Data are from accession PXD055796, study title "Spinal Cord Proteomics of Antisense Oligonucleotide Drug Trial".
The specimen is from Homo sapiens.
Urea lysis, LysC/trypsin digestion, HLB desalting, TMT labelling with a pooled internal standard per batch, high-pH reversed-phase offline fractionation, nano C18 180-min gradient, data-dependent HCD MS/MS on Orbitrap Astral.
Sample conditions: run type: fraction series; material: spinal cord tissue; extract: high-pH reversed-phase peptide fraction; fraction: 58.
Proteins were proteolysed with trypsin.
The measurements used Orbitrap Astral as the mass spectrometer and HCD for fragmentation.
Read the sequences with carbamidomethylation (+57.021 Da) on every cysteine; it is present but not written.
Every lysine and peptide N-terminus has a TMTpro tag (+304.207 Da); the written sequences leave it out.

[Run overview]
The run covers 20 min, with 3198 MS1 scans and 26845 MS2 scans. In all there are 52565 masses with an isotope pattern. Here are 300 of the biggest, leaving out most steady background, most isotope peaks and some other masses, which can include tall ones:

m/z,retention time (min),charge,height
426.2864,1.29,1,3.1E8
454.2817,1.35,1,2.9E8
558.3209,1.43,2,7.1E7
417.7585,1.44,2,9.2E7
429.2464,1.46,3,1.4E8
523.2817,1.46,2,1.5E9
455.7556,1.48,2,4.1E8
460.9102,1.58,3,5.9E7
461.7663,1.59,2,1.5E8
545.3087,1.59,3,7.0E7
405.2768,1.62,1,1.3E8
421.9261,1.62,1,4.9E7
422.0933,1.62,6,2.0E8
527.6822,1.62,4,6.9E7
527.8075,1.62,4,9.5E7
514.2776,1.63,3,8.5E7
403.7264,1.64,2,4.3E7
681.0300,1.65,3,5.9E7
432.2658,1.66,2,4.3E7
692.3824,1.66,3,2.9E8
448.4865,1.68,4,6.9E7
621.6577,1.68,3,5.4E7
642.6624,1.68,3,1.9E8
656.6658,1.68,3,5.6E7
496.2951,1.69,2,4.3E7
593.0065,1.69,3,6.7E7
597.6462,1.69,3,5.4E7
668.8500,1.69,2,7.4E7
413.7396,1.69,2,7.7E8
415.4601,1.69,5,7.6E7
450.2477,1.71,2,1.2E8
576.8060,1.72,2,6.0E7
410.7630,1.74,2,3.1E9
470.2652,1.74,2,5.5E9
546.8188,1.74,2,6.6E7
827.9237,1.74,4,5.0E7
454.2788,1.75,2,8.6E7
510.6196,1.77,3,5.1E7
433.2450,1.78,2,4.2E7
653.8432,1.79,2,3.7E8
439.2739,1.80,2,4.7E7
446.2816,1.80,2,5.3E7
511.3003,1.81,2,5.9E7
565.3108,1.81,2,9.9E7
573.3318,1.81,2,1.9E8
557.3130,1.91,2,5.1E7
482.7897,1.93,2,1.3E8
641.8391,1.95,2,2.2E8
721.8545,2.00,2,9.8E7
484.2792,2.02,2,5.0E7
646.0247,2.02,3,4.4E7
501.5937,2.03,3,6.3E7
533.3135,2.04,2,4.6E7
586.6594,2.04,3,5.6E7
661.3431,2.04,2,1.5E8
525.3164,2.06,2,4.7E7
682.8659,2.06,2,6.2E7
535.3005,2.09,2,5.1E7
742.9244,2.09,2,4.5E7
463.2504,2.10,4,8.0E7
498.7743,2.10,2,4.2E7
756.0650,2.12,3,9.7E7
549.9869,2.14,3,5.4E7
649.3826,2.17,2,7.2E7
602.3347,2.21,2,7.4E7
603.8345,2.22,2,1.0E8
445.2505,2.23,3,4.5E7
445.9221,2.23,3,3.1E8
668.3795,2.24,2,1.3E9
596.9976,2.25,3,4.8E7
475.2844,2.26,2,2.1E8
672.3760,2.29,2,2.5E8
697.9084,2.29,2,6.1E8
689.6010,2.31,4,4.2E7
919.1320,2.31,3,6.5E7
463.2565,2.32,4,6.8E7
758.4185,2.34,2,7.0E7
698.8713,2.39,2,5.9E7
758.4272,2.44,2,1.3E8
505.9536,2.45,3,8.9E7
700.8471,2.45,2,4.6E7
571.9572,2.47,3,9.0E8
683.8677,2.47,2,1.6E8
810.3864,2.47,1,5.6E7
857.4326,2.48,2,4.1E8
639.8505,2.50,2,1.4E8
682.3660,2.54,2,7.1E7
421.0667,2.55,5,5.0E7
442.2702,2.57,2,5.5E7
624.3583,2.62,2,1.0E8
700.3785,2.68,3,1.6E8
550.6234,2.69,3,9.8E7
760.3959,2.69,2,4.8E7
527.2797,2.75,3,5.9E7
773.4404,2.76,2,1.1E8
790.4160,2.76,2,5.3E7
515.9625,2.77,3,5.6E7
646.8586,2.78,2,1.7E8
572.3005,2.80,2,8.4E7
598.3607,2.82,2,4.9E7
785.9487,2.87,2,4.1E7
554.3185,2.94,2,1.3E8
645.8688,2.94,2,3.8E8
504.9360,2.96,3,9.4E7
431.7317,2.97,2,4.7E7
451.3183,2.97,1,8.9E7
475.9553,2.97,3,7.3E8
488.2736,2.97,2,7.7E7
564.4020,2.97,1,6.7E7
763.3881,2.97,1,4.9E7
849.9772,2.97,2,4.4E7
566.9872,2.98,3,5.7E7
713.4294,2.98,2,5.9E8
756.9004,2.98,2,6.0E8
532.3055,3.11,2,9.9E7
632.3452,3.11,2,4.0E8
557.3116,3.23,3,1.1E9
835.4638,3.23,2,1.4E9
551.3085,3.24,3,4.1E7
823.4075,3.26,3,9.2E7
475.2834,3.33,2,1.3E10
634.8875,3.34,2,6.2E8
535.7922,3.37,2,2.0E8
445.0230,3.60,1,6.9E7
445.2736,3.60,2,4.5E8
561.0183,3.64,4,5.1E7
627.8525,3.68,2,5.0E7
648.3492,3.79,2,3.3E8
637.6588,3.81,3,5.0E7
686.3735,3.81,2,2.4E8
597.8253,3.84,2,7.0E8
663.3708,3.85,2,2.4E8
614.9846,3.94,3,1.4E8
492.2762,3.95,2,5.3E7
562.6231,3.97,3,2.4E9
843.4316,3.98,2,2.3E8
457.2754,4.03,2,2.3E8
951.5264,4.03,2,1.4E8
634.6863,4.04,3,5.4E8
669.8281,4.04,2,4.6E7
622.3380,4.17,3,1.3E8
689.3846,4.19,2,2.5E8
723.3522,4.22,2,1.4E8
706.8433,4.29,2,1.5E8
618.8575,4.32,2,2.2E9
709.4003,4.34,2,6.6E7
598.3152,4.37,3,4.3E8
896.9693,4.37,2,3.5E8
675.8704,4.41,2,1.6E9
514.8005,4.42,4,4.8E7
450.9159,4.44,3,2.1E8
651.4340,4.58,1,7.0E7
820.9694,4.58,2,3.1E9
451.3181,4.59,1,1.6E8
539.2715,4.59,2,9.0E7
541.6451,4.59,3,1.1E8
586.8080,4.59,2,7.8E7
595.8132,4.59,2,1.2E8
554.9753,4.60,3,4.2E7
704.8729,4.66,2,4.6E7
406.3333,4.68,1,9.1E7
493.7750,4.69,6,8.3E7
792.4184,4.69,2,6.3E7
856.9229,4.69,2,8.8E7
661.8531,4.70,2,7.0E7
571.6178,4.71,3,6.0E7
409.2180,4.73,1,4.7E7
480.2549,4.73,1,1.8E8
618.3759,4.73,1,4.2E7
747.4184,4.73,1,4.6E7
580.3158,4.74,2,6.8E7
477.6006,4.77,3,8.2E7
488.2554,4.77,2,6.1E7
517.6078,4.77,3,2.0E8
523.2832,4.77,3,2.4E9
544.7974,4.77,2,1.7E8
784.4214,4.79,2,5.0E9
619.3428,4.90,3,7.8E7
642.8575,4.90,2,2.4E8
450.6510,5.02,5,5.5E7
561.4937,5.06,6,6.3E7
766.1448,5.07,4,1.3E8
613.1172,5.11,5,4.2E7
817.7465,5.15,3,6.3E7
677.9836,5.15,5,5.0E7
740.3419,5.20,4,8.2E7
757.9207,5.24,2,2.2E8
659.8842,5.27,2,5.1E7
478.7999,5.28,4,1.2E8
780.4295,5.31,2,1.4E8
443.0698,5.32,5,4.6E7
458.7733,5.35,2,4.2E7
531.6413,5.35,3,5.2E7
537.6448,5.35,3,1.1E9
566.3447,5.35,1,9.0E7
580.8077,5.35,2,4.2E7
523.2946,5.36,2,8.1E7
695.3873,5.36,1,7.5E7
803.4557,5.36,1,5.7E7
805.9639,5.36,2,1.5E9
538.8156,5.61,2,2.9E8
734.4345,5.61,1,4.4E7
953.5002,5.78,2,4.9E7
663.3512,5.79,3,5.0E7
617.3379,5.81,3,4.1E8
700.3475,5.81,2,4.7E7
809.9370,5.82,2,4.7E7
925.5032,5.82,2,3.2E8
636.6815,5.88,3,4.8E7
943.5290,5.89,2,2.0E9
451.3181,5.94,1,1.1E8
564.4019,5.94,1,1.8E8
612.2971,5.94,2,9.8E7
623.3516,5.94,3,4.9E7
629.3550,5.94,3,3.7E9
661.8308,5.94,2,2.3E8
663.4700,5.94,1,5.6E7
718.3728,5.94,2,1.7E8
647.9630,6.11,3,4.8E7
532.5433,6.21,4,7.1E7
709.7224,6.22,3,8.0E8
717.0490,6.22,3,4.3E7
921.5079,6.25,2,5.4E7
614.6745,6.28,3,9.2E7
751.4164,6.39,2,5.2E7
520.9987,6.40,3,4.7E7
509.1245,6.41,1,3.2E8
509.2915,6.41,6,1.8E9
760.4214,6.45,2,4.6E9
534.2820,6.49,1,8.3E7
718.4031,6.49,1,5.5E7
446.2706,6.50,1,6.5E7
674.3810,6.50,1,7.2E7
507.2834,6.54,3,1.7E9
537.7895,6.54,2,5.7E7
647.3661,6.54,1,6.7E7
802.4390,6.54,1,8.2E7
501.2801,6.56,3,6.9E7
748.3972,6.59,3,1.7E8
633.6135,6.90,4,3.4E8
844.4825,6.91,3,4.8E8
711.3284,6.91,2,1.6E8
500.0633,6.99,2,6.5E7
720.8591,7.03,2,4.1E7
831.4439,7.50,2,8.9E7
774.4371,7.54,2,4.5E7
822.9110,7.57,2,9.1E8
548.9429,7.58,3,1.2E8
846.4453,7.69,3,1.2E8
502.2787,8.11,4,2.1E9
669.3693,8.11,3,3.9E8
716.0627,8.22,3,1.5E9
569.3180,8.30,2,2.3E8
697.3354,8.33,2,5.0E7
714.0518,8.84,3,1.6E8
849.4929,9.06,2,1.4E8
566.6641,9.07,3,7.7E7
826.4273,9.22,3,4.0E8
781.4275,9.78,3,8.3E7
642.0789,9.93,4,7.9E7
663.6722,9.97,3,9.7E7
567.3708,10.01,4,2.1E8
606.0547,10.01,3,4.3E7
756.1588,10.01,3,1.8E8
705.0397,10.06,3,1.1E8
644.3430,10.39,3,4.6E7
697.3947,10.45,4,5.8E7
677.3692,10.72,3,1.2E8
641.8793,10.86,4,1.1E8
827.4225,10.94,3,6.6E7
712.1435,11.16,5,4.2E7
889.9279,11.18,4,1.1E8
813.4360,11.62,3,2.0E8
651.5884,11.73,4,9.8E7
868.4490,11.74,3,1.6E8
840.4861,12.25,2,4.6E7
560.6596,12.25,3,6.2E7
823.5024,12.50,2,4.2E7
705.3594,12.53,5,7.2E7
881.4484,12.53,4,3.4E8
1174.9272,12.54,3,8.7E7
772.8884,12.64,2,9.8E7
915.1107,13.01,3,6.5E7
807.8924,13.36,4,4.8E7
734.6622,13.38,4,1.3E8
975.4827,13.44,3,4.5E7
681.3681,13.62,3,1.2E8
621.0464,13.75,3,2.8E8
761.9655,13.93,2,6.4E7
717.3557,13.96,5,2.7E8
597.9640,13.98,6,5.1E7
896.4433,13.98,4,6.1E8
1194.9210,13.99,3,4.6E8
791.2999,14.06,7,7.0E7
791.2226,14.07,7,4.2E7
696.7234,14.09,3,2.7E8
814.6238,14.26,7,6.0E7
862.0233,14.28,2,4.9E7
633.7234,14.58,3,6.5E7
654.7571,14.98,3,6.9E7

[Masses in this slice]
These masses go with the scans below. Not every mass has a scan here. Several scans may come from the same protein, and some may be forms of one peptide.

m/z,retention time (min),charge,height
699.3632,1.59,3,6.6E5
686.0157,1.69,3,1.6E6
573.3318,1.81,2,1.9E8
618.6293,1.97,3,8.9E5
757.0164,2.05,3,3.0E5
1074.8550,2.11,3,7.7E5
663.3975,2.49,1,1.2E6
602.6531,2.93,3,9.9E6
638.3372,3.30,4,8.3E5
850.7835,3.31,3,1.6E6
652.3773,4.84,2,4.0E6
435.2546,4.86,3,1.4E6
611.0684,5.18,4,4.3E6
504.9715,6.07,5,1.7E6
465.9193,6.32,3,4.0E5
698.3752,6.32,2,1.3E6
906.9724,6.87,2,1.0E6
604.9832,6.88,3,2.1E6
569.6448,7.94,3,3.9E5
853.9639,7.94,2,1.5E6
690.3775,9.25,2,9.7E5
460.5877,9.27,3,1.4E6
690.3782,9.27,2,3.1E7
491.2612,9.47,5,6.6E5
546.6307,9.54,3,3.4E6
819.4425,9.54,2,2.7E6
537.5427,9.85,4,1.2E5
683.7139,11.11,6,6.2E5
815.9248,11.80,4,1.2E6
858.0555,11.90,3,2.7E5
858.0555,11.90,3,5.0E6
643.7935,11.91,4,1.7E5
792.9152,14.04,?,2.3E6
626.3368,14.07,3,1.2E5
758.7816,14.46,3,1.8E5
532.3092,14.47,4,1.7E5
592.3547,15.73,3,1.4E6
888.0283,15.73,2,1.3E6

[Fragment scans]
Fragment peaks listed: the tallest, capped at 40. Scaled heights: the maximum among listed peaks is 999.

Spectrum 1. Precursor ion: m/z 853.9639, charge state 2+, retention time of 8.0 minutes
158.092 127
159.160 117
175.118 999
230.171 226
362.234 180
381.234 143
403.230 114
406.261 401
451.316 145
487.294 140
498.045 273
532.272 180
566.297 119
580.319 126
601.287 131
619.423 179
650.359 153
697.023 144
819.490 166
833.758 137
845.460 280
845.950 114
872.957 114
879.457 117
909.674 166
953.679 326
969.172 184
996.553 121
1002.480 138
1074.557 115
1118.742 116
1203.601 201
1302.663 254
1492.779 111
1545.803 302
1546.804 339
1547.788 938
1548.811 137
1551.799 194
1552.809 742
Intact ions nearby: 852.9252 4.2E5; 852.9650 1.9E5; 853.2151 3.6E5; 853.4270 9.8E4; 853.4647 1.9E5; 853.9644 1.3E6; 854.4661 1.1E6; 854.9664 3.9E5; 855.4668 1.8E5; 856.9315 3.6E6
Hits:
#1 TVLSNVQEELDR | 99%
From: Cytoplasmic dynein 1 light intermediate chain 2 (DYNC1LI2, O43237)
Fragment ions: {"y1": 175.118, "b1": 406.261, "p-NH3^2": 845.460, "y4": 532.272, "b5": 819.490, "y8": 1002.480, "y1-NH3": 158.092, "y3": 403.230}

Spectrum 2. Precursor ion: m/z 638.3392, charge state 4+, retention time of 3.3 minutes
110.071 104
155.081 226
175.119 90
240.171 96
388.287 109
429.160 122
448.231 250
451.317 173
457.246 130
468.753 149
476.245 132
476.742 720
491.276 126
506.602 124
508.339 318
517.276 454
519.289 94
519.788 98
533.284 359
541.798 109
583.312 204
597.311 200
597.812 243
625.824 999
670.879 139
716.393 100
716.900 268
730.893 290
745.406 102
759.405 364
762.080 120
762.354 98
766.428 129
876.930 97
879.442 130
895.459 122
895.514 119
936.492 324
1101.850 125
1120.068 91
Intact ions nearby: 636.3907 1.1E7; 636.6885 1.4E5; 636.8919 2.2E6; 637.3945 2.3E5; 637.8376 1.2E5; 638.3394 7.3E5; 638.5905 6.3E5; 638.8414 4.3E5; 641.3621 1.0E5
Hits:
#1 GEP[+15.9949]GPHGIQGPIGPP[+15.9949]GEEGK | 70%
#2 anything else | 30%
From: Collagen alpha-2(V) chain (COL5A2, P05997), if the peptide is right
Fragment ions: {"b10^2": 625.824, "b7^2": 476.742, "y7^2": 517.276, "b13^2": 759.405, "b8^2": 533.284, "y6": 936.492, "y2": 508.339, "b12^2": 730.893, "b6^2": 448.231, "b9^2 isotope": 597.812, "internal GP": 155.081, "b9^2": 597.311, "y1": 451.317, "y6^2": 468.753, "y4": 766.428, "b2": 491.276, "internal P[+15.9949]GEE": 429.160, "b6": 895.459, "imm H": 110.071}

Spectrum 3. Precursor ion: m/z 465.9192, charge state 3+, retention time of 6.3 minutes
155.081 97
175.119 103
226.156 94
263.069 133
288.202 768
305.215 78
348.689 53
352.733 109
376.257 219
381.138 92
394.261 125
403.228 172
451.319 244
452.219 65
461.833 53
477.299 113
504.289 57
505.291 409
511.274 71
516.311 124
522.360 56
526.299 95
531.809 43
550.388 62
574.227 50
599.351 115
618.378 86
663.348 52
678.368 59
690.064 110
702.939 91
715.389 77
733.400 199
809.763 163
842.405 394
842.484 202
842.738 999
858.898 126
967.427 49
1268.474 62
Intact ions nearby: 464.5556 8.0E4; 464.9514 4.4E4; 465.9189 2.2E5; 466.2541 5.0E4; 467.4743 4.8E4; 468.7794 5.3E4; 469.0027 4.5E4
Hits:
#1 AEIDM[+15.9949]LDIR | 99%
From: Annexin A4 (ANXA4, P09525)
Fragment ions: {"y2": 288.202, "b2": 505.291, "b4": 733.400, "y3": 403.228, "y4": 516.311, "y5-CH4SO": 599.351, "a2": 477.299, "y1": 175.119, "b3": 618.378, "tag ion": 305.215, "b4-H2O": 715.389, "y5": 663.348}

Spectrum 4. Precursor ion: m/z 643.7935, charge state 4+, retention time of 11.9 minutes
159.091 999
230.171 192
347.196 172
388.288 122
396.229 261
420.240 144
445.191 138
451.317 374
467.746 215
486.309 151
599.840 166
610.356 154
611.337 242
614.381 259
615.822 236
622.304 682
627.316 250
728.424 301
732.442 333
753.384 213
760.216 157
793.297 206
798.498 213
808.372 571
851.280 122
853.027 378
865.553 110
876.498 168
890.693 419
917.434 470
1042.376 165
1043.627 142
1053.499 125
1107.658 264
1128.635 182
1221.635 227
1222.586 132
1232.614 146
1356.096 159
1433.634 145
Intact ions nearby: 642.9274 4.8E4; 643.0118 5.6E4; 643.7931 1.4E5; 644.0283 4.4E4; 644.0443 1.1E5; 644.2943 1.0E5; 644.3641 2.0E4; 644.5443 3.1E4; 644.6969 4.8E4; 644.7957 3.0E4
Hits:
#1 DSDWPFCSDEDWNYK | 90%
From: Fibrinogen alpha chain (FGA, P02671)
Fragment ions: {"imm W": 159.091, "b3": 622.304, "b4": 808.372, "y1": 451.317, "y3": 728.424, "y2": 614.381, "b1": 420.240}

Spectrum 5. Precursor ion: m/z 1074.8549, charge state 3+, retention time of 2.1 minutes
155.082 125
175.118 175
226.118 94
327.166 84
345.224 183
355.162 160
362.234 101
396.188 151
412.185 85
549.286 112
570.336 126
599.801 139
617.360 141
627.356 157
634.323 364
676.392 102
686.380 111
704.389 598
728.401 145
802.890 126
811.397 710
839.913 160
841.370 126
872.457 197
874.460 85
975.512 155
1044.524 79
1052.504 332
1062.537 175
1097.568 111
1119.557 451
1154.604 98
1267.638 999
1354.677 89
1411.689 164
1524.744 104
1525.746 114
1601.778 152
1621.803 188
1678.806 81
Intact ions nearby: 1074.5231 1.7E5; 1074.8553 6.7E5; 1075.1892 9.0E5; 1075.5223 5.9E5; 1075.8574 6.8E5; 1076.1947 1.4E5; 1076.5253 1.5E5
Hits:
#1 GPTGSP[+15.9949]GTSGPP[+15.9949]GSAGPP[+15.9949]GSP[+15.9949]GPQGSTGPQGIR | 70%
#2 anything else | 30%
From: Collagen alpha-2(V) chain (COL5A2, P05997), if the peptide is right
Fragment ions: {"y13": 1267.638, "y17^2": 811.397, "b5": 704.389, "b10": 1119.557, "y13^2": 634.323, "y23^2": 1052.504, "y9": 872.457, "y17": 1621.803, "y3": 345.224, "b9": 1062.537, "y1": 175.118, "y15": 1411.689, "internal SGPP[+15.9949]": 355.162, "y18^2": 839.913, "y6": 627.356, "b8": 975.512, "b16": 1601.778, "internal P[+15.9949]GPQ": 396.188, "y7": 728.401, "b4": 617.360, "y5": 570.336, "y17-NH3^2": 802.890, "internal GP": 155.082, "y16 isotope": 1525.746, "y11^2": 549.286, "b5-H2O": 686.380, "y11": 1097.568, "y16": 1524.744, "a5": 676.392, "b1": 362.234, "y12": 1154.604, "internal PQ": 226.118, "y14": 1354.677, "b7": 874.460, "y18": 1678.806, "b9-H2O": 1044.524}

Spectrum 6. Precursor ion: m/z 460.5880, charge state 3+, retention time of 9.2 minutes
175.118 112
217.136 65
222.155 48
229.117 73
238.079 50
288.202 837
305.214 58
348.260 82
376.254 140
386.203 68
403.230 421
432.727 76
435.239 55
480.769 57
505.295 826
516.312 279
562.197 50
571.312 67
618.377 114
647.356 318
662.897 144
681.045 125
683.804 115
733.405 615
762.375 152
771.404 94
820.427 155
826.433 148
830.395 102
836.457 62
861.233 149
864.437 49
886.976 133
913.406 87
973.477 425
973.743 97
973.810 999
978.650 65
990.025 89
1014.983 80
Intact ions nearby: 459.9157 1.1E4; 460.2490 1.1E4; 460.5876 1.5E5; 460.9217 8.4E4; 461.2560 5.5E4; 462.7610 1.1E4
Against scan 3, this peptide measures about 15.99 Da lighter. Recurring here: that scan's b2, b3, b4, y1, y2, y3 and y4. Shifted by that mass: scan 3's y5 to 647.356.
Hits:
#1 AEIDMLDIR | 99%
From: Annexin A4 (ANXA4, P09525)
Fragment ions: {"y2": 288.202, "b2": 505.295, "b4": 733.405, "y3": 403.230, "y5": 647.356, "y4": 516.312, "y6": 762.375, "b1": 376.254, "b3": 618.377, "y1": 175.118, "a1": 348.260, "internal ID": 229.117, "y3-NH3": 386.203, "tag ion": 305.214, "b5": 864.437}

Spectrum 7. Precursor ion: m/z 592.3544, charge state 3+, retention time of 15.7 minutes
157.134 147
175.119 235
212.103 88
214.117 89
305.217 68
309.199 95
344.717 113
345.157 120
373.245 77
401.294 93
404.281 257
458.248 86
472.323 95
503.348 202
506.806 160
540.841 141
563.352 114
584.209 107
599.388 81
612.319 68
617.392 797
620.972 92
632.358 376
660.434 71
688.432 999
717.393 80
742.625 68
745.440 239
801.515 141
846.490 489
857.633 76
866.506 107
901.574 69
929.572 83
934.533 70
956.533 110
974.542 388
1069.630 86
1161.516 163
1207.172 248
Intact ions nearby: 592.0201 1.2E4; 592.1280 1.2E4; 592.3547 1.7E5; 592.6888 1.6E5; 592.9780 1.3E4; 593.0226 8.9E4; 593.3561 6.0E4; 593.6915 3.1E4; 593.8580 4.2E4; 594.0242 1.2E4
Hits:
#1 VVNALQTLCALIR | 99%
From: Armadillo-like helical domain-containing protein 3 (ARMH3, Q5T2E6)
Fragment ions: {"b4": 688.432, "b3": 617.392, "y7": 846.490, "y8": 974.542, "y5": 632.358, "b1": 404.281, "y6": 745.440, "y1": 175.119, "b2": 503.348, "b5": 801.515, "internal LCA": 345.157, "y8-H2O": 956.533, "y4": 472.323, "y3": 401.294, "internal VN": 214.117, "y9-H2O": 1069.630, "b6": 929.572, "b3-H2O": 599.388, "a4": 660.434, "a6": 901.574}

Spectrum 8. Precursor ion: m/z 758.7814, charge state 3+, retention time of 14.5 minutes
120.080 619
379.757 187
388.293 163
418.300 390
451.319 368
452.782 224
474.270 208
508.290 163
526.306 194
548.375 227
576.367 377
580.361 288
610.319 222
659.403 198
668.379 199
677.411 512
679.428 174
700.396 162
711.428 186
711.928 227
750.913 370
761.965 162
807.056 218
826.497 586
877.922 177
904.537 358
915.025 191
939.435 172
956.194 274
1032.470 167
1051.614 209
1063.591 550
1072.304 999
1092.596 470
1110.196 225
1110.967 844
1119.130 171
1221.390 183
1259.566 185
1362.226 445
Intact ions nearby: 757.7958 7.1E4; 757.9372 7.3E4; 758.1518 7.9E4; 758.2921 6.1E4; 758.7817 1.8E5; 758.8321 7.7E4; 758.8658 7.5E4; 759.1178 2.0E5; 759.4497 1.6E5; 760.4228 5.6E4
Hits:
#1 SALTVQFVQGIFVEK | 99%
From: Ras-related protein Rap-1A (RAP1A, P62834) (or a close relative)
Fragment ions: {"imm F": 120.080, "y4": 826.497, "b4": 677.411, "b3": 576.367, "y1": 451.319, "b6": 904.537, "y2": 580.361, "a3": 548.375, "b7": 1051.614, "internal VQFV": 474.270, "b4-H2O": 659.403, "y3": 679.428}

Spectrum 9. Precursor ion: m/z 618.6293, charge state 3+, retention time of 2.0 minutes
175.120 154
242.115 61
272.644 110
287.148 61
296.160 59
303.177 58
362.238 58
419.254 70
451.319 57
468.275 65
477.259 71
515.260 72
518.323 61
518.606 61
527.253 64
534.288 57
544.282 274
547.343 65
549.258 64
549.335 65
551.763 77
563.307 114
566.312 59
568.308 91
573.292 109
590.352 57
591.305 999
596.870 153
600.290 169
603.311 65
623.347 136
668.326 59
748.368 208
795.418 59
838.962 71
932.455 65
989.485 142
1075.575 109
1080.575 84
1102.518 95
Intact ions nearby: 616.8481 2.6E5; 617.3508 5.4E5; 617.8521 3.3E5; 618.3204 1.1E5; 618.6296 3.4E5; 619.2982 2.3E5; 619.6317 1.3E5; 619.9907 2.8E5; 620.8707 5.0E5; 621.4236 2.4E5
Hits:
#1 GDGGPP[+15.9949]GM[+15.9949]TGFP[+15.9949]GAAGR | 55%
#2 GDGGP[+15.9949]P[+15.9949]GMTGFP[+15.9949]GAAGR | 10%
#3 anything else | 35%
These differ only in where the modification sits.
From: Collagen alpha-2(I) chain (COL1A2, P08123), if the peptide is right
Fragment ions, taking the likeliest candidate: {"b4": 591.305, "y6": 544.282, "y8": 748.368, "y1": 175.120, "a4": 563.307, "y6^2": 272.644, "b4-H2O": 573.292, "y12-CH4SO": 1102.518, "b2": 477.259, "y10-CH4SO": 932.455, "y6-NH3": 527.253, "internal P[+15.9949]GA": 242.115, "b1": 362.238, "y3": 303.177, "b3": 534.288}

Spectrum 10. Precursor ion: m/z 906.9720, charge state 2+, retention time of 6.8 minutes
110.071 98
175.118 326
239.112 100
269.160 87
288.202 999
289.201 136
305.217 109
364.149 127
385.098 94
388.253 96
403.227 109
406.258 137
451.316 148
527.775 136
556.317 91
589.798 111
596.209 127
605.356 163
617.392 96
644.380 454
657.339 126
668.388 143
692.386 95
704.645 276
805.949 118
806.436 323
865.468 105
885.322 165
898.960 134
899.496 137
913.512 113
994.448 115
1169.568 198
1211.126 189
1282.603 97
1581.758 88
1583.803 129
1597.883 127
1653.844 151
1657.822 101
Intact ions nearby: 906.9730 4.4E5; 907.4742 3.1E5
Hits:
#1 TAQSTFNDLQDLR | 99%
From: Ras-related protein Rap-1A (RAP1A, P62834) (or a close relative)
Fragment ions: {"y2": 288.202, "y1": 175.118, "b8": 1169.568, "b3": 605.356, "b1": 406.258, "y3": 403.227, "b4": 692.386}

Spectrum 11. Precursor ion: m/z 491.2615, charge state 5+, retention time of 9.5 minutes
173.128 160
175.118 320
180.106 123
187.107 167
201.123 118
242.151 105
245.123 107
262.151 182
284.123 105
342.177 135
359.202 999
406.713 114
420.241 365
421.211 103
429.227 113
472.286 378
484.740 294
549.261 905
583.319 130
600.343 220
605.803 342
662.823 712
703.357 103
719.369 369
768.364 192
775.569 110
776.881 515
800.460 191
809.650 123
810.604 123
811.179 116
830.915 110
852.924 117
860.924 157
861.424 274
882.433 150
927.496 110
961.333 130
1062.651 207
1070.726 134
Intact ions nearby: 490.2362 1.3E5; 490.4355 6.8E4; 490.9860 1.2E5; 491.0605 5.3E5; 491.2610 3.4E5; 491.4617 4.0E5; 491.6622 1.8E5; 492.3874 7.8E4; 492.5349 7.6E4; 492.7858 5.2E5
Hits:
#1 DAPDHQELNLDVSLQLPSR isolated at M+1 | 99%
From: Complement C3 (C3, P01024)
Fragment ions: {"y3": 359.202, "b7^2": 549.261, "b9^2": 662.823, "b11^2": 776.881, "y4": 472.286, "b10^2": 719.369, "b1": 420.241, "b8^2": 605.803, "y1": 175.118, "b6^2": 484.740, "b13-NH3^2": 861.424, "y5": 600.343, "b11-NH3^2": 768.364, "y7": 800.460, "y2": 262.151, "internal VS": 187.107, "internal SL-CO": 173.128, "b13-H2O^2": 860.924, "y3-NH3": 342.177, "y5-NH3": 583.319, "y3^2": 180.106, "internal SL": 201.123, "y2-NH3": 245.123, "internal LQ": 242.151, "internal APD": 284.123, "b4": 703.357}

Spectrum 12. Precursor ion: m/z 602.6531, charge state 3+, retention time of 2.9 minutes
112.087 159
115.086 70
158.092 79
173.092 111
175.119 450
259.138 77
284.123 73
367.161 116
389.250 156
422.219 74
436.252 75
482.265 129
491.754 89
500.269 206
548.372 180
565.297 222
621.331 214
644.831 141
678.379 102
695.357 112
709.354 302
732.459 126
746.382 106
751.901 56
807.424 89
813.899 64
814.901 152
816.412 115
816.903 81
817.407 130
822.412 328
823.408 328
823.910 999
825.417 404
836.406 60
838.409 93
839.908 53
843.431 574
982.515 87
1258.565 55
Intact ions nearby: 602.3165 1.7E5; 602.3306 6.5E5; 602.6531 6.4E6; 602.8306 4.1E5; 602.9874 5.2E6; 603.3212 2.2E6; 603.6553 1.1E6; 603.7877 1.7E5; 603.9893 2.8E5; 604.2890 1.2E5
Hits:
#1 MELERPGGNEITR | 99%
From: Fibrinogen alpha chain (FGA, P02671)
Fragment ions: {"y8": 843.431, "y1": 175.119, "y8-H2O": 825.417, "b10^2": 709.354, "b2": 565.297, "y11^2": 621.331, "y9^2": 500.269, "imm R-NH3": 112.087, "y3": 389.250, "b9^2": 644.831, "b5^2": 482.265, "b12^2": 816.412, "y7": 746.382, "b3": 678.379, "y9-NH3^2": 491.754, "b4": 807.424, "y9-NH3": 982.515, "y1-NH3": 158.092, "y2-NH3": 259.138, "b1": 436.252, "y8^2": 422.219}

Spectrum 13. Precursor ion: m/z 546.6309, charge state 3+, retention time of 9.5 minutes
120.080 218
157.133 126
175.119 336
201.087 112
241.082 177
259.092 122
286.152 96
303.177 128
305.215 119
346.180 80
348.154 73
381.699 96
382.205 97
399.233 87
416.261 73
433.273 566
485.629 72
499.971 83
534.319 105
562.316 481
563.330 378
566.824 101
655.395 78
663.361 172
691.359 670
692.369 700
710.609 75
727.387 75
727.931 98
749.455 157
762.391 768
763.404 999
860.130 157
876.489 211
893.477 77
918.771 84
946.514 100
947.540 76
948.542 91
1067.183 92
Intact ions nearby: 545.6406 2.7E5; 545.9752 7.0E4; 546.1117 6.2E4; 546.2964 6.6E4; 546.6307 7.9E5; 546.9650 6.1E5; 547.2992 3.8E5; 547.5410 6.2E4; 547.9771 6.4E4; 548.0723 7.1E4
Hits:
#1 QEEALAEFLQR | 99%
From: Vacuolar protein sorting-associated protein 18 homolog (VPS18, Q9P253)
Fragment ions: {"y6": 763.404, "b4": 762.391, "y5": 692.369, "b3": 691.359, "b1": 433.273, "b2": 562.316, "y4": 563.330, "y1": 175.119, "imm F": 120.080, "y7": 876.489, "internal EE-H2O": 241.082, "a3": 663.361, "y2": 303.177, "internal EE": 259.092, "tag ion": 305.215, "internal EA": 201.087, "a2": 534.319, "b6": 946.514, "y6^2": 382.205, "y2-NH3": 286.152, "y8 isotope": 948.542, "y3-NH3": 399.233, "y8": 947.540, "internal AEF": 348.154, "y3": 416.261}

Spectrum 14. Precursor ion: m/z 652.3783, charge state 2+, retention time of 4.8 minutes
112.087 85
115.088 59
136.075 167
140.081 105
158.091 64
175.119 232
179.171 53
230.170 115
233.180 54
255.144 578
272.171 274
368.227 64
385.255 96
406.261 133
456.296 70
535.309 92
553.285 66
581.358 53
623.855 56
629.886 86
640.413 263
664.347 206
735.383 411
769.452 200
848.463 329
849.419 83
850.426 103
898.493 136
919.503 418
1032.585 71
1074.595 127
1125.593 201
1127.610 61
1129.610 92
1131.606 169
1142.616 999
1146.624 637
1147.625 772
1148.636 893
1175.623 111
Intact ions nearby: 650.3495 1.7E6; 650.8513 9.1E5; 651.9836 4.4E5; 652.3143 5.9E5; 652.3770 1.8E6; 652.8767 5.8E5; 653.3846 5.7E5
Hits:
#1 TEEALALPR | 99%
From: Bifunctional epoxide hydrolase 2 (EPHX2, P34913)
Fragment ions: {"y2-NH3": 255.144, "b6": 919.503, "b4": 735.383, "b5": 848.463, "y2": 272.171, "y6": 640.413, "y1": 175.119, "b3": 664.347, "y7": 769.452, "y8": 898.493, "b1": 406.261, "y3": 385.255, "b2": 535.309, "imm R-NH3": 112.087, "b7": 1032.585, "y4": 456.296, "y1-NH3": 158.091, "y3-NH3": 368.227}

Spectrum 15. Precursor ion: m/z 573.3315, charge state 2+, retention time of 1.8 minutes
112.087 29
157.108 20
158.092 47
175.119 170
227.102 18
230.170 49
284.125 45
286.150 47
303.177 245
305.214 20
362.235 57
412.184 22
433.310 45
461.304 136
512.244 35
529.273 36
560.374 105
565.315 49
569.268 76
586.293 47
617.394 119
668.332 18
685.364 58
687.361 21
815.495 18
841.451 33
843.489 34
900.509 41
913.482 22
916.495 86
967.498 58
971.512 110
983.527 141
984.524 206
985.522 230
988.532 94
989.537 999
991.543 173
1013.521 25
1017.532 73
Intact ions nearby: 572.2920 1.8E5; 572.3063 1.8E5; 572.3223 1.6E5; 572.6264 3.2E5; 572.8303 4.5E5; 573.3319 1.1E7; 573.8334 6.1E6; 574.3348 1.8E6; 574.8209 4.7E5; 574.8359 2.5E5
Hits:
#1 GVVGPQ[+0.9840]GAR | 98%
From: Collagen alpha-2(I) chain (COL1A2, P08123)
Fragment ions: {"y3": 303.177, "y1": 175.119, "b2": 461.304, "b4": 617.394, "b3": 560.374, "y6-NH3": 569.268, "y7": 685.364, "b1": 362.235, "y1-NH3": 158.092, "y6": 586.293, "y3-NH3": 286.150, "internal GPQ[+0.9840]": 284.125, "a2": 433.310, "b7": 900.509, "y5": 529.273, "y5-NH3": 512.244, "b6": 843.489, "imm R-NH3": 112.087, "tag ion": 305.214, "y1-H2O": 157.108, "y7-NH3": 668.332, "a6": 815.495}

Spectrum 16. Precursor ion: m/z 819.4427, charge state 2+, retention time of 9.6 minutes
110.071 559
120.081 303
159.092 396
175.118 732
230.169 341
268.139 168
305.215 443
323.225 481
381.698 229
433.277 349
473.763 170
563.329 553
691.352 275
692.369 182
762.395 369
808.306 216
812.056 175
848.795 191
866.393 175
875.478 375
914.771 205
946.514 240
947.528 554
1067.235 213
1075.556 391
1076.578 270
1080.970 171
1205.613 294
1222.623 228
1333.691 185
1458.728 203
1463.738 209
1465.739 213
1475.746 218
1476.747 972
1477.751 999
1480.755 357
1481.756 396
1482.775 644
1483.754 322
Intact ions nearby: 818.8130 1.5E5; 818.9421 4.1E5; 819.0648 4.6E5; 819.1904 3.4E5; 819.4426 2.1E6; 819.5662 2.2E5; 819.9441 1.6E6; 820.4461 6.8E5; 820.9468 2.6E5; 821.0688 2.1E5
Same neutral mass as scan 13, at another charge and at about the same time. Shared peaks include scan 13's b1, b3, b4, b6, y1, y4, y5 and y8.
Hits:
#1 QEEALAEFLQR | 99%
From: Vacuolar protein sorting-associated protein 18 homolog (VPS18, Q9P253)
Fragment ions: {"y1": 175.118, "y8": 947.528, "y4": 563.329, "tag ion": 305.215, "b7": 1075.556, "b5": 875.478, "b4": 762.395, "b1": 433.277, "imm F": 120.081, "y10": 1205.613, "b3": 691.352, "y9": 1076.578, "b6": 946.514, "b8": 1222.623, "y5": 692.369}

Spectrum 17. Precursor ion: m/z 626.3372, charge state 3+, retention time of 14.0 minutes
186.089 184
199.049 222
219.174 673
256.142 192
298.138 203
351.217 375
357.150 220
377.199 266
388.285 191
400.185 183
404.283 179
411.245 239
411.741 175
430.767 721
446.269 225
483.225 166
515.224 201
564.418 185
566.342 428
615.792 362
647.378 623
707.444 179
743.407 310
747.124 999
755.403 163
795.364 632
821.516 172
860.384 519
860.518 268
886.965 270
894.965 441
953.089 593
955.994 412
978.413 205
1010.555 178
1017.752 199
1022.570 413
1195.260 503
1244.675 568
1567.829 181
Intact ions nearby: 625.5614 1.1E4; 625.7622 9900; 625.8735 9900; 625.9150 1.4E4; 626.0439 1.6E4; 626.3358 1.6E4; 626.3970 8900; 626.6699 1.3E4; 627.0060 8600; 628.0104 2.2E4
Hits:
#1 VNEVIVGNDQLMEI | 60%
#2 anything else | 40%
From: Translation initiation factor eIF2B subunit gamma (EIF2B3, Q9NR50), if the peptide is right
Fragment ions: {"b3": 647.378, "b9": 1244.675, "b1": 404.283}

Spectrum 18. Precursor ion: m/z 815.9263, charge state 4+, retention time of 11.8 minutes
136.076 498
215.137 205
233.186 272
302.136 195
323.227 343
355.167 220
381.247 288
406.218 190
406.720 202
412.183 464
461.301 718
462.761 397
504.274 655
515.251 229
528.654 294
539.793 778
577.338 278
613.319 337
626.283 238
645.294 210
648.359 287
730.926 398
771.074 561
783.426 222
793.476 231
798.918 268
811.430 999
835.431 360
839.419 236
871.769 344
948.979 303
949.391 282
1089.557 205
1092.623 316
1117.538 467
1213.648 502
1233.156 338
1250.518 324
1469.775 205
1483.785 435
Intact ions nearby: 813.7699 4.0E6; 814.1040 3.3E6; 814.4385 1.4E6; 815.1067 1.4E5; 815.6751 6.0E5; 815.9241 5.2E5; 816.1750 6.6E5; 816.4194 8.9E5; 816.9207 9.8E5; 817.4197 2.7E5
Hits:
#1 TGNAYLTAELSTPDGSVADGEILDNK isolated at M+1 | 60%
#2 anything else | 40%
From: Tripartite motif-containing protein 2 (TRIM2, Q9C040), if the peptide is right
Fragment ions: {"b5": 811.430, "imm Y": 136.076, "y7": 1092.623, "b4": 648.359, "y4": 793.476, "a5": 783.426}

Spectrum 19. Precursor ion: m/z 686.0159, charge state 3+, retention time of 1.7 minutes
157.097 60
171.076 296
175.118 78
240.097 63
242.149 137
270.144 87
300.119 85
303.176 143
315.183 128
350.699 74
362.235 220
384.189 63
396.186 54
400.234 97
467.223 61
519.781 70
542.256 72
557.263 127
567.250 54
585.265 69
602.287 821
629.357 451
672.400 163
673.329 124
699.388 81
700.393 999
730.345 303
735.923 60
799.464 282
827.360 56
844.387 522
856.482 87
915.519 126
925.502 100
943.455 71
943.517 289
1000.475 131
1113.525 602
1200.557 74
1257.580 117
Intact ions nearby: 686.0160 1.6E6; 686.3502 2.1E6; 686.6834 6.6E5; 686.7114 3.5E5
Hits:
#1 GPP[+15.9949]GAVGSP[+15.9949]GVNGAP[+15.9949]GEAGR | 70%
#2 anything else | 30%
From: Collagen alpha-2(I) chain (COL1A2, P08123), if the peptide is right
Fragment ions: {"b5": 700.393, "y6": 602.287, "y12": 1113.525, "y9": 844.387, "b4": 629.357, "y8": 730.345, "internal P[+15.9949]G": 171.076, "b8": 943.517, "b6": 799.464, "b1": 362.235, "a5": 672.400, "y3": 303.176, "y11": 1000.475, "y12^2": 557.263, "a8": 915.519, "y7": 673.329, "y14": 1257.580, "b8-H2O": 925.502, "internal P[+15.9949]GV": 270.144, "b7": 856.482, "internal P[+15.9949]GE": 300.119, "y1": 175.118, "y13": 1200.557, "y10": 943.455, "y6-NH3": 585.265, "internal P[+15.9949]GVN": 384.189, "internal VG": 157.097, "y9-NH3": 827.360}

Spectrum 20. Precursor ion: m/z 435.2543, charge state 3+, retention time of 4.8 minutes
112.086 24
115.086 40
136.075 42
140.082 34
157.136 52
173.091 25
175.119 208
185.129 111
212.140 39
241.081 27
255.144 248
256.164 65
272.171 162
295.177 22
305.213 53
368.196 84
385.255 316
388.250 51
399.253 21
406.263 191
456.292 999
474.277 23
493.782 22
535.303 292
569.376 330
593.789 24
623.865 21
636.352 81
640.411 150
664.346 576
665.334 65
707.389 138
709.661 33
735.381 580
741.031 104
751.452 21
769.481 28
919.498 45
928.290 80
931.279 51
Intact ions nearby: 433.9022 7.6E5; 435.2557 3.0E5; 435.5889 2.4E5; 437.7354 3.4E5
The same neutral mass as scan 14, in a different charge state and at about the same time. Recurring here: that scan's b3, b4, b6, y1, y2, y3, y4 and y6.
Hits:
#1 TEEALALPR | 99%
From: Bifunctional epoxide hydrolase 2 (EPHX2, P34913)
Fragment ions: {"y4": 456.292, "b4": 735.381, "b3": 664.346, "y5": 569.376, "y3": 385.255, "b2": 535.303, "y2-NH3": 255.144, "y1": 175.119, "b1": 406.263, "y2": 272.171, "y6": 640.411, "a4": 707.389, "internal AL": 185.129, "a3": 636.352, "internal ALA": 256.164, "tag ion": 305.213, "b6": 919.498, "imm R-NH3": 112.086, "y7-H2O": 751.452}

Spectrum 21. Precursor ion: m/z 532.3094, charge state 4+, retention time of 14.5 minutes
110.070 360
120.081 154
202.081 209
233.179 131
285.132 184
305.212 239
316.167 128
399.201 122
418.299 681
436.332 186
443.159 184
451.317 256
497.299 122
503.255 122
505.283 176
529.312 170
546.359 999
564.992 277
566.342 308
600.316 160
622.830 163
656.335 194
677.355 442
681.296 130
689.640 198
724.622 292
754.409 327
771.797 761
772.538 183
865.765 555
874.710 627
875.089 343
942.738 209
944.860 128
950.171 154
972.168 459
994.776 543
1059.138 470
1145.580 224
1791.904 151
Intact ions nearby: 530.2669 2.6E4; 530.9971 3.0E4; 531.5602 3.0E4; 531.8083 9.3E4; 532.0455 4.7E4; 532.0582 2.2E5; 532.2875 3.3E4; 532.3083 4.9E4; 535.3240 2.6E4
Hits:
#1 LQLLSNLFHGMDK isolated at M+2 | 99%
From: Eukaryotic translation initiation factor 3 subunit M (EIF3M, Q7L2H7)
Fragment ions: {"b2": 546.359, "b1": 418.299, "imm H": 110.070, "y4": 754.409, "y2": 566.342, "y1": 451.317, "tag ion": 305.212, "b4": 772.538, "imm F": 120.081}

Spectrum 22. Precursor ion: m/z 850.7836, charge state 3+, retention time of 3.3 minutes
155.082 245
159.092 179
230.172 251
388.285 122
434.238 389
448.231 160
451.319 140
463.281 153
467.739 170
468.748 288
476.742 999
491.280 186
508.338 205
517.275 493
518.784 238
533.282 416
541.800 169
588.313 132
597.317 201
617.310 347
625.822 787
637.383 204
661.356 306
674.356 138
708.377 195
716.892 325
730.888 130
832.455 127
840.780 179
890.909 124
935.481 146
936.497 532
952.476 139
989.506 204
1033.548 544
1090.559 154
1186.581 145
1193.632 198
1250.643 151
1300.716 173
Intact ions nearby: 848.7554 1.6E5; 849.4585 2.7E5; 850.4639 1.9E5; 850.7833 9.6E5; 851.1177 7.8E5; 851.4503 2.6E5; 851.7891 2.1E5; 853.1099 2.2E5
Hits:
#1 GEP[+15.9949]GPHGIQGPIGPP[+15.9949]GEEGK | 70%
#2 anything else | 30%
From: Collagen alpha-2(V) chain (COL5A2, P05997), if the peptide is right
Fragment ions: {"b7^2": 476.742, "b10^2": 625.822, "y7": 1033.548, "y6": 936.497, "y7^2": 517.275, "b8^2": 533.282, "b10-NH3^2": 617.310, "b4": 661.356, "y6^2": 468.748, "internal GP": 155.082, "y2": 508.338, "y3": 637.383, "b9^2": 597.317, "b9": 1193.632, "b2": 491.280, "y10": 1300.716, "b7-H2O^2": 467.739, "b6^2": 448.231, "y8": 1090.559, "a2": 463.281, "b10": 1250.643, "y1": 451.319, "b7": 952.476, "b11^2": 674.356, "b9-H2O^2": 588.313, "b12^2": 730.888}

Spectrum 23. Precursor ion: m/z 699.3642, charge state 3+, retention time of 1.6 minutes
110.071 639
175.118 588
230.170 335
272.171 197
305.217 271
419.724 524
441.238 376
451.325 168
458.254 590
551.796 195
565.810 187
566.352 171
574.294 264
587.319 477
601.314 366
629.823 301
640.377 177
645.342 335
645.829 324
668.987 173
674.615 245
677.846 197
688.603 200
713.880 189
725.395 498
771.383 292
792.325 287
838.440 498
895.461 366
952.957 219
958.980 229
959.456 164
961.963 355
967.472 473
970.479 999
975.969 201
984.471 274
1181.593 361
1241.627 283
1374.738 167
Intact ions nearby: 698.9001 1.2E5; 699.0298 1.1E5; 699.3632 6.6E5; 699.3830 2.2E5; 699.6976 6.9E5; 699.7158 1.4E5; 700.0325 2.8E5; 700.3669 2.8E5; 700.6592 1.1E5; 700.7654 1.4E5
Hits:
#1 RGPNGEAGSAGP[+15.9949]P[+15.9949]GPP[+15.9949]GLR | 35%
#2 anything else | 65%
From: Collagen alpha-2(I) chain (COL1A2, P08123), if the peptide is right
Fragment ions: {"b6^2": 458.254, "y1": 175.118, "y8^2": 419.724, "y7": 725.395, "y8": 838.440, "y4-NH3": 441.238, "b10^2": 601.314, "y9": 895.461, "y13": 1181.593, "b11^2": 629.823, "b14^2": 771.383, "b11-NH3": 1241.627, "b12-NH3^2": 677.846}

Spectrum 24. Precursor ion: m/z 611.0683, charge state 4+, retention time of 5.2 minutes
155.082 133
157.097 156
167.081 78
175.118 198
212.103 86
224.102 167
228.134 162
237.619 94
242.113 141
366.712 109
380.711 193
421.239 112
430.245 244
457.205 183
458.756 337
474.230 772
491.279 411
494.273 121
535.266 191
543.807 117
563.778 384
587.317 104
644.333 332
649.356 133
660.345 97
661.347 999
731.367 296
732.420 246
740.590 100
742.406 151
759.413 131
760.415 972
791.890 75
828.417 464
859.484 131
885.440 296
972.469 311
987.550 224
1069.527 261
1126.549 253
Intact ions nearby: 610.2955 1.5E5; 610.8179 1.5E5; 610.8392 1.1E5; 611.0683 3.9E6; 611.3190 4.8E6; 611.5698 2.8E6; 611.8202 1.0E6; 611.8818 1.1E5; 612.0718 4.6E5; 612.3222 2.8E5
Hits:
#1 GEP[+15.9949]GVVGAVGTAGPSGPSGLP[+15.9949]GER | 75%
#2 anything else | 25%
From: Collagen alpha-2(I) chain (COL1A2, P08123), if the peptide is right
Fragment ions: {"b4": 661.347, "b5": 760.415, "y4": 474.230, "y8": 828.417, "b2": 491.279, "y12^2": 563.778, "y6": 644.333, "y10": 972.469, "y7": 731.367, "y9": 885.440, "y11": 1069.527, "y12": 1126.549, "a5": 732.420, "b8": 987.550, "y1": 175.118, "y11^2": 535.266, "y4-NH3": 457.205, "internal GPS-H2O": 224.102, "internal VGA": 228.134, "internal GV": 157.097, "b5-H2O": 742.406, "internal GPS": 242.113, "internal GP": 155.082, "b6": 859.484, "y5": 587.317, "y4^2": 237.619, "y18^2": 791.890}

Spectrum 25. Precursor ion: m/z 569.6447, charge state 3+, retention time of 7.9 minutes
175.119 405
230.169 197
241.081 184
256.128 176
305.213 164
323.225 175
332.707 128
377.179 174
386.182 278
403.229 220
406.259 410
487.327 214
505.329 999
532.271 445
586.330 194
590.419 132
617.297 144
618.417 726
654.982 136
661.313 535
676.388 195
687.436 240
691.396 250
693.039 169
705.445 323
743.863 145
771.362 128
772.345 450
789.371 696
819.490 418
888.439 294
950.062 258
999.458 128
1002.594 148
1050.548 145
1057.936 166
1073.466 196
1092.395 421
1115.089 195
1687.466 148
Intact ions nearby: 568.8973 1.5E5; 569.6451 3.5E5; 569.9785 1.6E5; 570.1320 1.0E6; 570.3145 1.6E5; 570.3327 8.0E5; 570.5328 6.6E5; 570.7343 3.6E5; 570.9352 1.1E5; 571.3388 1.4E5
The same neutral mass as scan 1, in a different charge state and at about the same time. The peaks in common include scan 1's b1, b5, y1, y3 and y4.
Hits:
#1 TVLSNVQEELDR | 99%
From: Cytoplasmic dynein 1 light intermediate chain 2 (DYNC1LI2, O43237)
Fragment ions: {"b2": 505.329, "b3": 618.417, "y6": 789.371, "y5": 661.313, "y6-NH3": 772.345, "y4": 532.271, "b5": 819.490, "b1": 406.259, "y1": 175.119, "b4": 705.445, "y7": 888.439, "y6-H2O^2": 386.182, "b4-H2O": 687.436, "y3": 403.229, "tag ion": 305.213, "a3": 590.419, "y6-H2O": 771.362}

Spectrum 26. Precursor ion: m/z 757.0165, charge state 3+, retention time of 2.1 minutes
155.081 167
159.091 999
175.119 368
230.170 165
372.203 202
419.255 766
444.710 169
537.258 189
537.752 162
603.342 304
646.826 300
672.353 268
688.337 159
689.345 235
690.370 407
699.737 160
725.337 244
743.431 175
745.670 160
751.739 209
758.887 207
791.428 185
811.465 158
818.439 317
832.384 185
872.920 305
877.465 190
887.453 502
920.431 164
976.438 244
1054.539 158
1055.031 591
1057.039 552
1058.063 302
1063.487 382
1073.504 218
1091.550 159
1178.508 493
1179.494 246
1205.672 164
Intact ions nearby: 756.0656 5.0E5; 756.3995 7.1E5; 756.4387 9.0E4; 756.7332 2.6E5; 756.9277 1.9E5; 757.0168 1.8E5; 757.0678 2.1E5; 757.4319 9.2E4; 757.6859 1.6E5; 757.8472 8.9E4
Hits:
#1 NPSSAGSWN[+0.9840]SGSSGPGSTGNR | 40%
#2 anything else | 60%
From: Fibrinogen alpha chain (FGA, P02671), if the peptide is right
Fragment ions: {"imm W": 159.091, "b1": 419.255, "b7-H2O": 887.453, "y13": 1178.508, "b4": 690.370, "y12": 1063.487, "y1": 175.119, "b6": 818.439, "b3": 603.342, "b4-H2O": 672.353, "y11": 976.438, "y9": 832.384, "internal GP": 155.081, "b8": 1091.550, "y7": 688.337}

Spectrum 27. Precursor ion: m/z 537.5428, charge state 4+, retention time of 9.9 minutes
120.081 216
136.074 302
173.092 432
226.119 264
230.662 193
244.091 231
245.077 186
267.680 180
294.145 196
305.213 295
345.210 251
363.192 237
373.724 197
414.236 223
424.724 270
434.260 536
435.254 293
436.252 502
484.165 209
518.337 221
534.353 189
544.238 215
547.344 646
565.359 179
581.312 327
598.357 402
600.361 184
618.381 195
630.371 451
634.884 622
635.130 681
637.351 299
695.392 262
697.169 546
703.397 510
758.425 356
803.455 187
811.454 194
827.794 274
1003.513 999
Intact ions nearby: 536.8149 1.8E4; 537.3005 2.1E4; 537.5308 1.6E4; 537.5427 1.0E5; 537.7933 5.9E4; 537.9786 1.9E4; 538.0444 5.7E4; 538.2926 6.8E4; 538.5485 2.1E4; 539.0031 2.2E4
Hits:
#1 ELAAEDEQVFLM[+15.9949]K | 90%
From: Cytoplasmic dynein 1 light intermediate chain 2 (DYNC1LI2, O43237)
Fragment ions: {"b2": 547.344, "b1": 434.260, "y2": 598.357, "tag ion": 305.213, "imm F": 120.081, "b3": 618.381, "y2-CH4SO": 534.353, "b3-H2O": 600.361}

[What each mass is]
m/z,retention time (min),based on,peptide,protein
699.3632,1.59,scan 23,RGPNGEAGSAGP[+15.9949]P[+15.9949]GPP[+15.9949]GLR (only a guess),"COL1A2, if the peptide is right"
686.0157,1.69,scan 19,GPP[+15.9949]GAVGSP[+15.9949]GVNGAP[+15.9949]GEAGR (uncertain),"COL1A2, if the peptide is right"
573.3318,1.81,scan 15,GVVGPQ[+0.9840]GAR,COL1A2
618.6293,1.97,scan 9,GDGGPP[+15.9949]GM[+15.9949]TGFP[+15.9949]GAAGR (uncertain),"COL1A2, if the peptide is right"
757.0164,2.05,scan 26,NPSSAGSWN[+0.9840]SGSSGPGSTGNR (only a guess),"FGA, if the peptide is right"
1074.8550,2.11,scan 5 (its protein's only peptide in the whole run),GPTGSP[+15.9949]GTSGPP[+15.9949]GSAGPP[+15.9949]GSP[+15.9949]GPQGSTGPQGIR (uncertain),"COL5A2, if the peptide is right (rests on one peptide)"
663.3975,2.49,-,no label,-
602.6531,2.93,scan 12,MELERPGGNEITR,FGA
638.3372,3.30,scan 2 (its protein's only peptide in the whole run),GEP[+15.9949]GPHGIQGPIGPP[+15.9949]GEEGK (uncertain),"COL5A2, if the peptide is right (rests on one peptide)"
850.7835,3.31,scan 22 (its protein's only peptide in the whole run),GEP[+15.9949]GPHGIQGPIGPP[+15.9949]GEEGK (uncertain),"COL5A2, if the peptide is right (rests on one peptide)"
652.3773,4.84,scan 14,TEEALALPR,EPHX2
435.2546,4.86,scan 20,TEEALALPR,EPHX2
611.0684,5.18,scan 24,GEP[+15.9949]GVVGAVGTAGPSGPSGLP[+15.9949]GER (uncertain),"COL1A2, if the peptide is right"
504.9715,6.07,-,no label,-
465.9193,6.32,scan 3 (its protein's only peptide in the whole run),AEIDM[+15.9949]LDIR,ANXA4 (rests on one peptide)
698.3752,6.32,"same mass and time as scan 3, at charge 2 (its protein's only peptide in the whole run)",AEIDM[+15.9949]LDIR,ANXA4 (rests on one peptide)
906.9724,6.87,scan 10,TAQSTFNDLQDLR,RAP1A (or a close relative)
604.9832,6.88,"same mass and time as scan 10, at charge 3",TAQSTFNDLQDLR,RAP1A (or a close relative)
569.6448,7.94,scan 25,TVLSNVQEELDR,DYNC1LI2
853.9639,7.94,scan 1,TVLSNVQEELDR,DYNC1LI2
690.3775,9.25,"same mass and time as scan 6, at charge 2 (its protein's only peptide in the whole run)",AEIDMLDIR,ANXA4 (rests on one peptide)
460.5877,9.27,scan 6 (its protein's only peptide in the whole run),AEIDMLDIR,ANXA4 (rests on one peptide)
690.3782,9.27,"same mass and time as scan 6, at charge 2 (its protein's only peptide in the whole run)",AEIDMLDIR,ANXA4 (rests on one peptide)
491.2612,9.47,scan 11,DAPDHQELNLDVSLQLPSR isolated at M+1,C3
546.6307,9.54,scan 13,QEEALAEFLQR,VPS18
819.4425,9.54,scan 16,QEEALAEFLQR,VPS18
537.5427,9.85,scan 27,ELAAEDEQVFLM[+15.9949]K,DYNC1LI2
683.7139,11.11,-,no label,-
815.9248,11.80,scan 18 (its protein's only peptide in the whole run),TGNAYLTAELSTPDGSVADGEILDNK isolated at M+1 (uncertain),"TRIM2, if the peptide is right (rests on one peptide)"
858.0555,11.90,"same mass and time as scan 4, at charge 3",DSDWPFCSDEDWNYK,FGA
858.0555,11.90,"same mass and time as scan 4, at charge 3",DSDWPFCSDEDWNYK,FGA
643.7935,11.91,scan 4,DSDWPFCSDEDWNYK,FGA
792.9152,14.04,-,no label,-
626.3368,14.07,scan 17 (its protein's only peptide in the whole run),VNEVIVGNDQLMEI (uncertain),"EIF2B3, if the peptide is right (rests on one peptide)"
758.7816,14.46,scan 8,SALTVQFVQGIFVEK,RAP1A (or a close relative)
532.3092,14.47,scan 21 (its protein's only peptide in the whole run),LQLLSNLFHGMDK isolated at M+2,EIF3M (rests on one peptide)
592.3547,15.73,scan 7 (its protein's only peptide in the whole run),VVNALQTLCALIR,ARMH3 (rests on one peptide)
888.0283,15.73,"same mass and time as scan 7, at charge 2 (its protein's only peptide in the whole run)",VVNALQTLCALIR,ARMH3 (rests on one peptide)

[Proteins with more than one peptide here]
- Scans 1, 25 and 27: 2 peptides of Cytoplasmic dynein 1 light intermediate chain 2 (DYNC1LI2, O43237). These scans cover residues 353-365 and 463-474 of its 492 residues.
- Scans 4 and 12: 2 peptides of Fibrinogen alpha chain (FGA, P02671). These scans cover residues 49-63 and 259-271 of its 866 residues. Scan 26 may belong here too.
- Scans 8 and 10: 2 peptides of Ras-related protein Rap-1A (RAP1A, P62834). These scans cover residues 17-31 and 85-97 of its 184 residues. Each could also come from a close relative.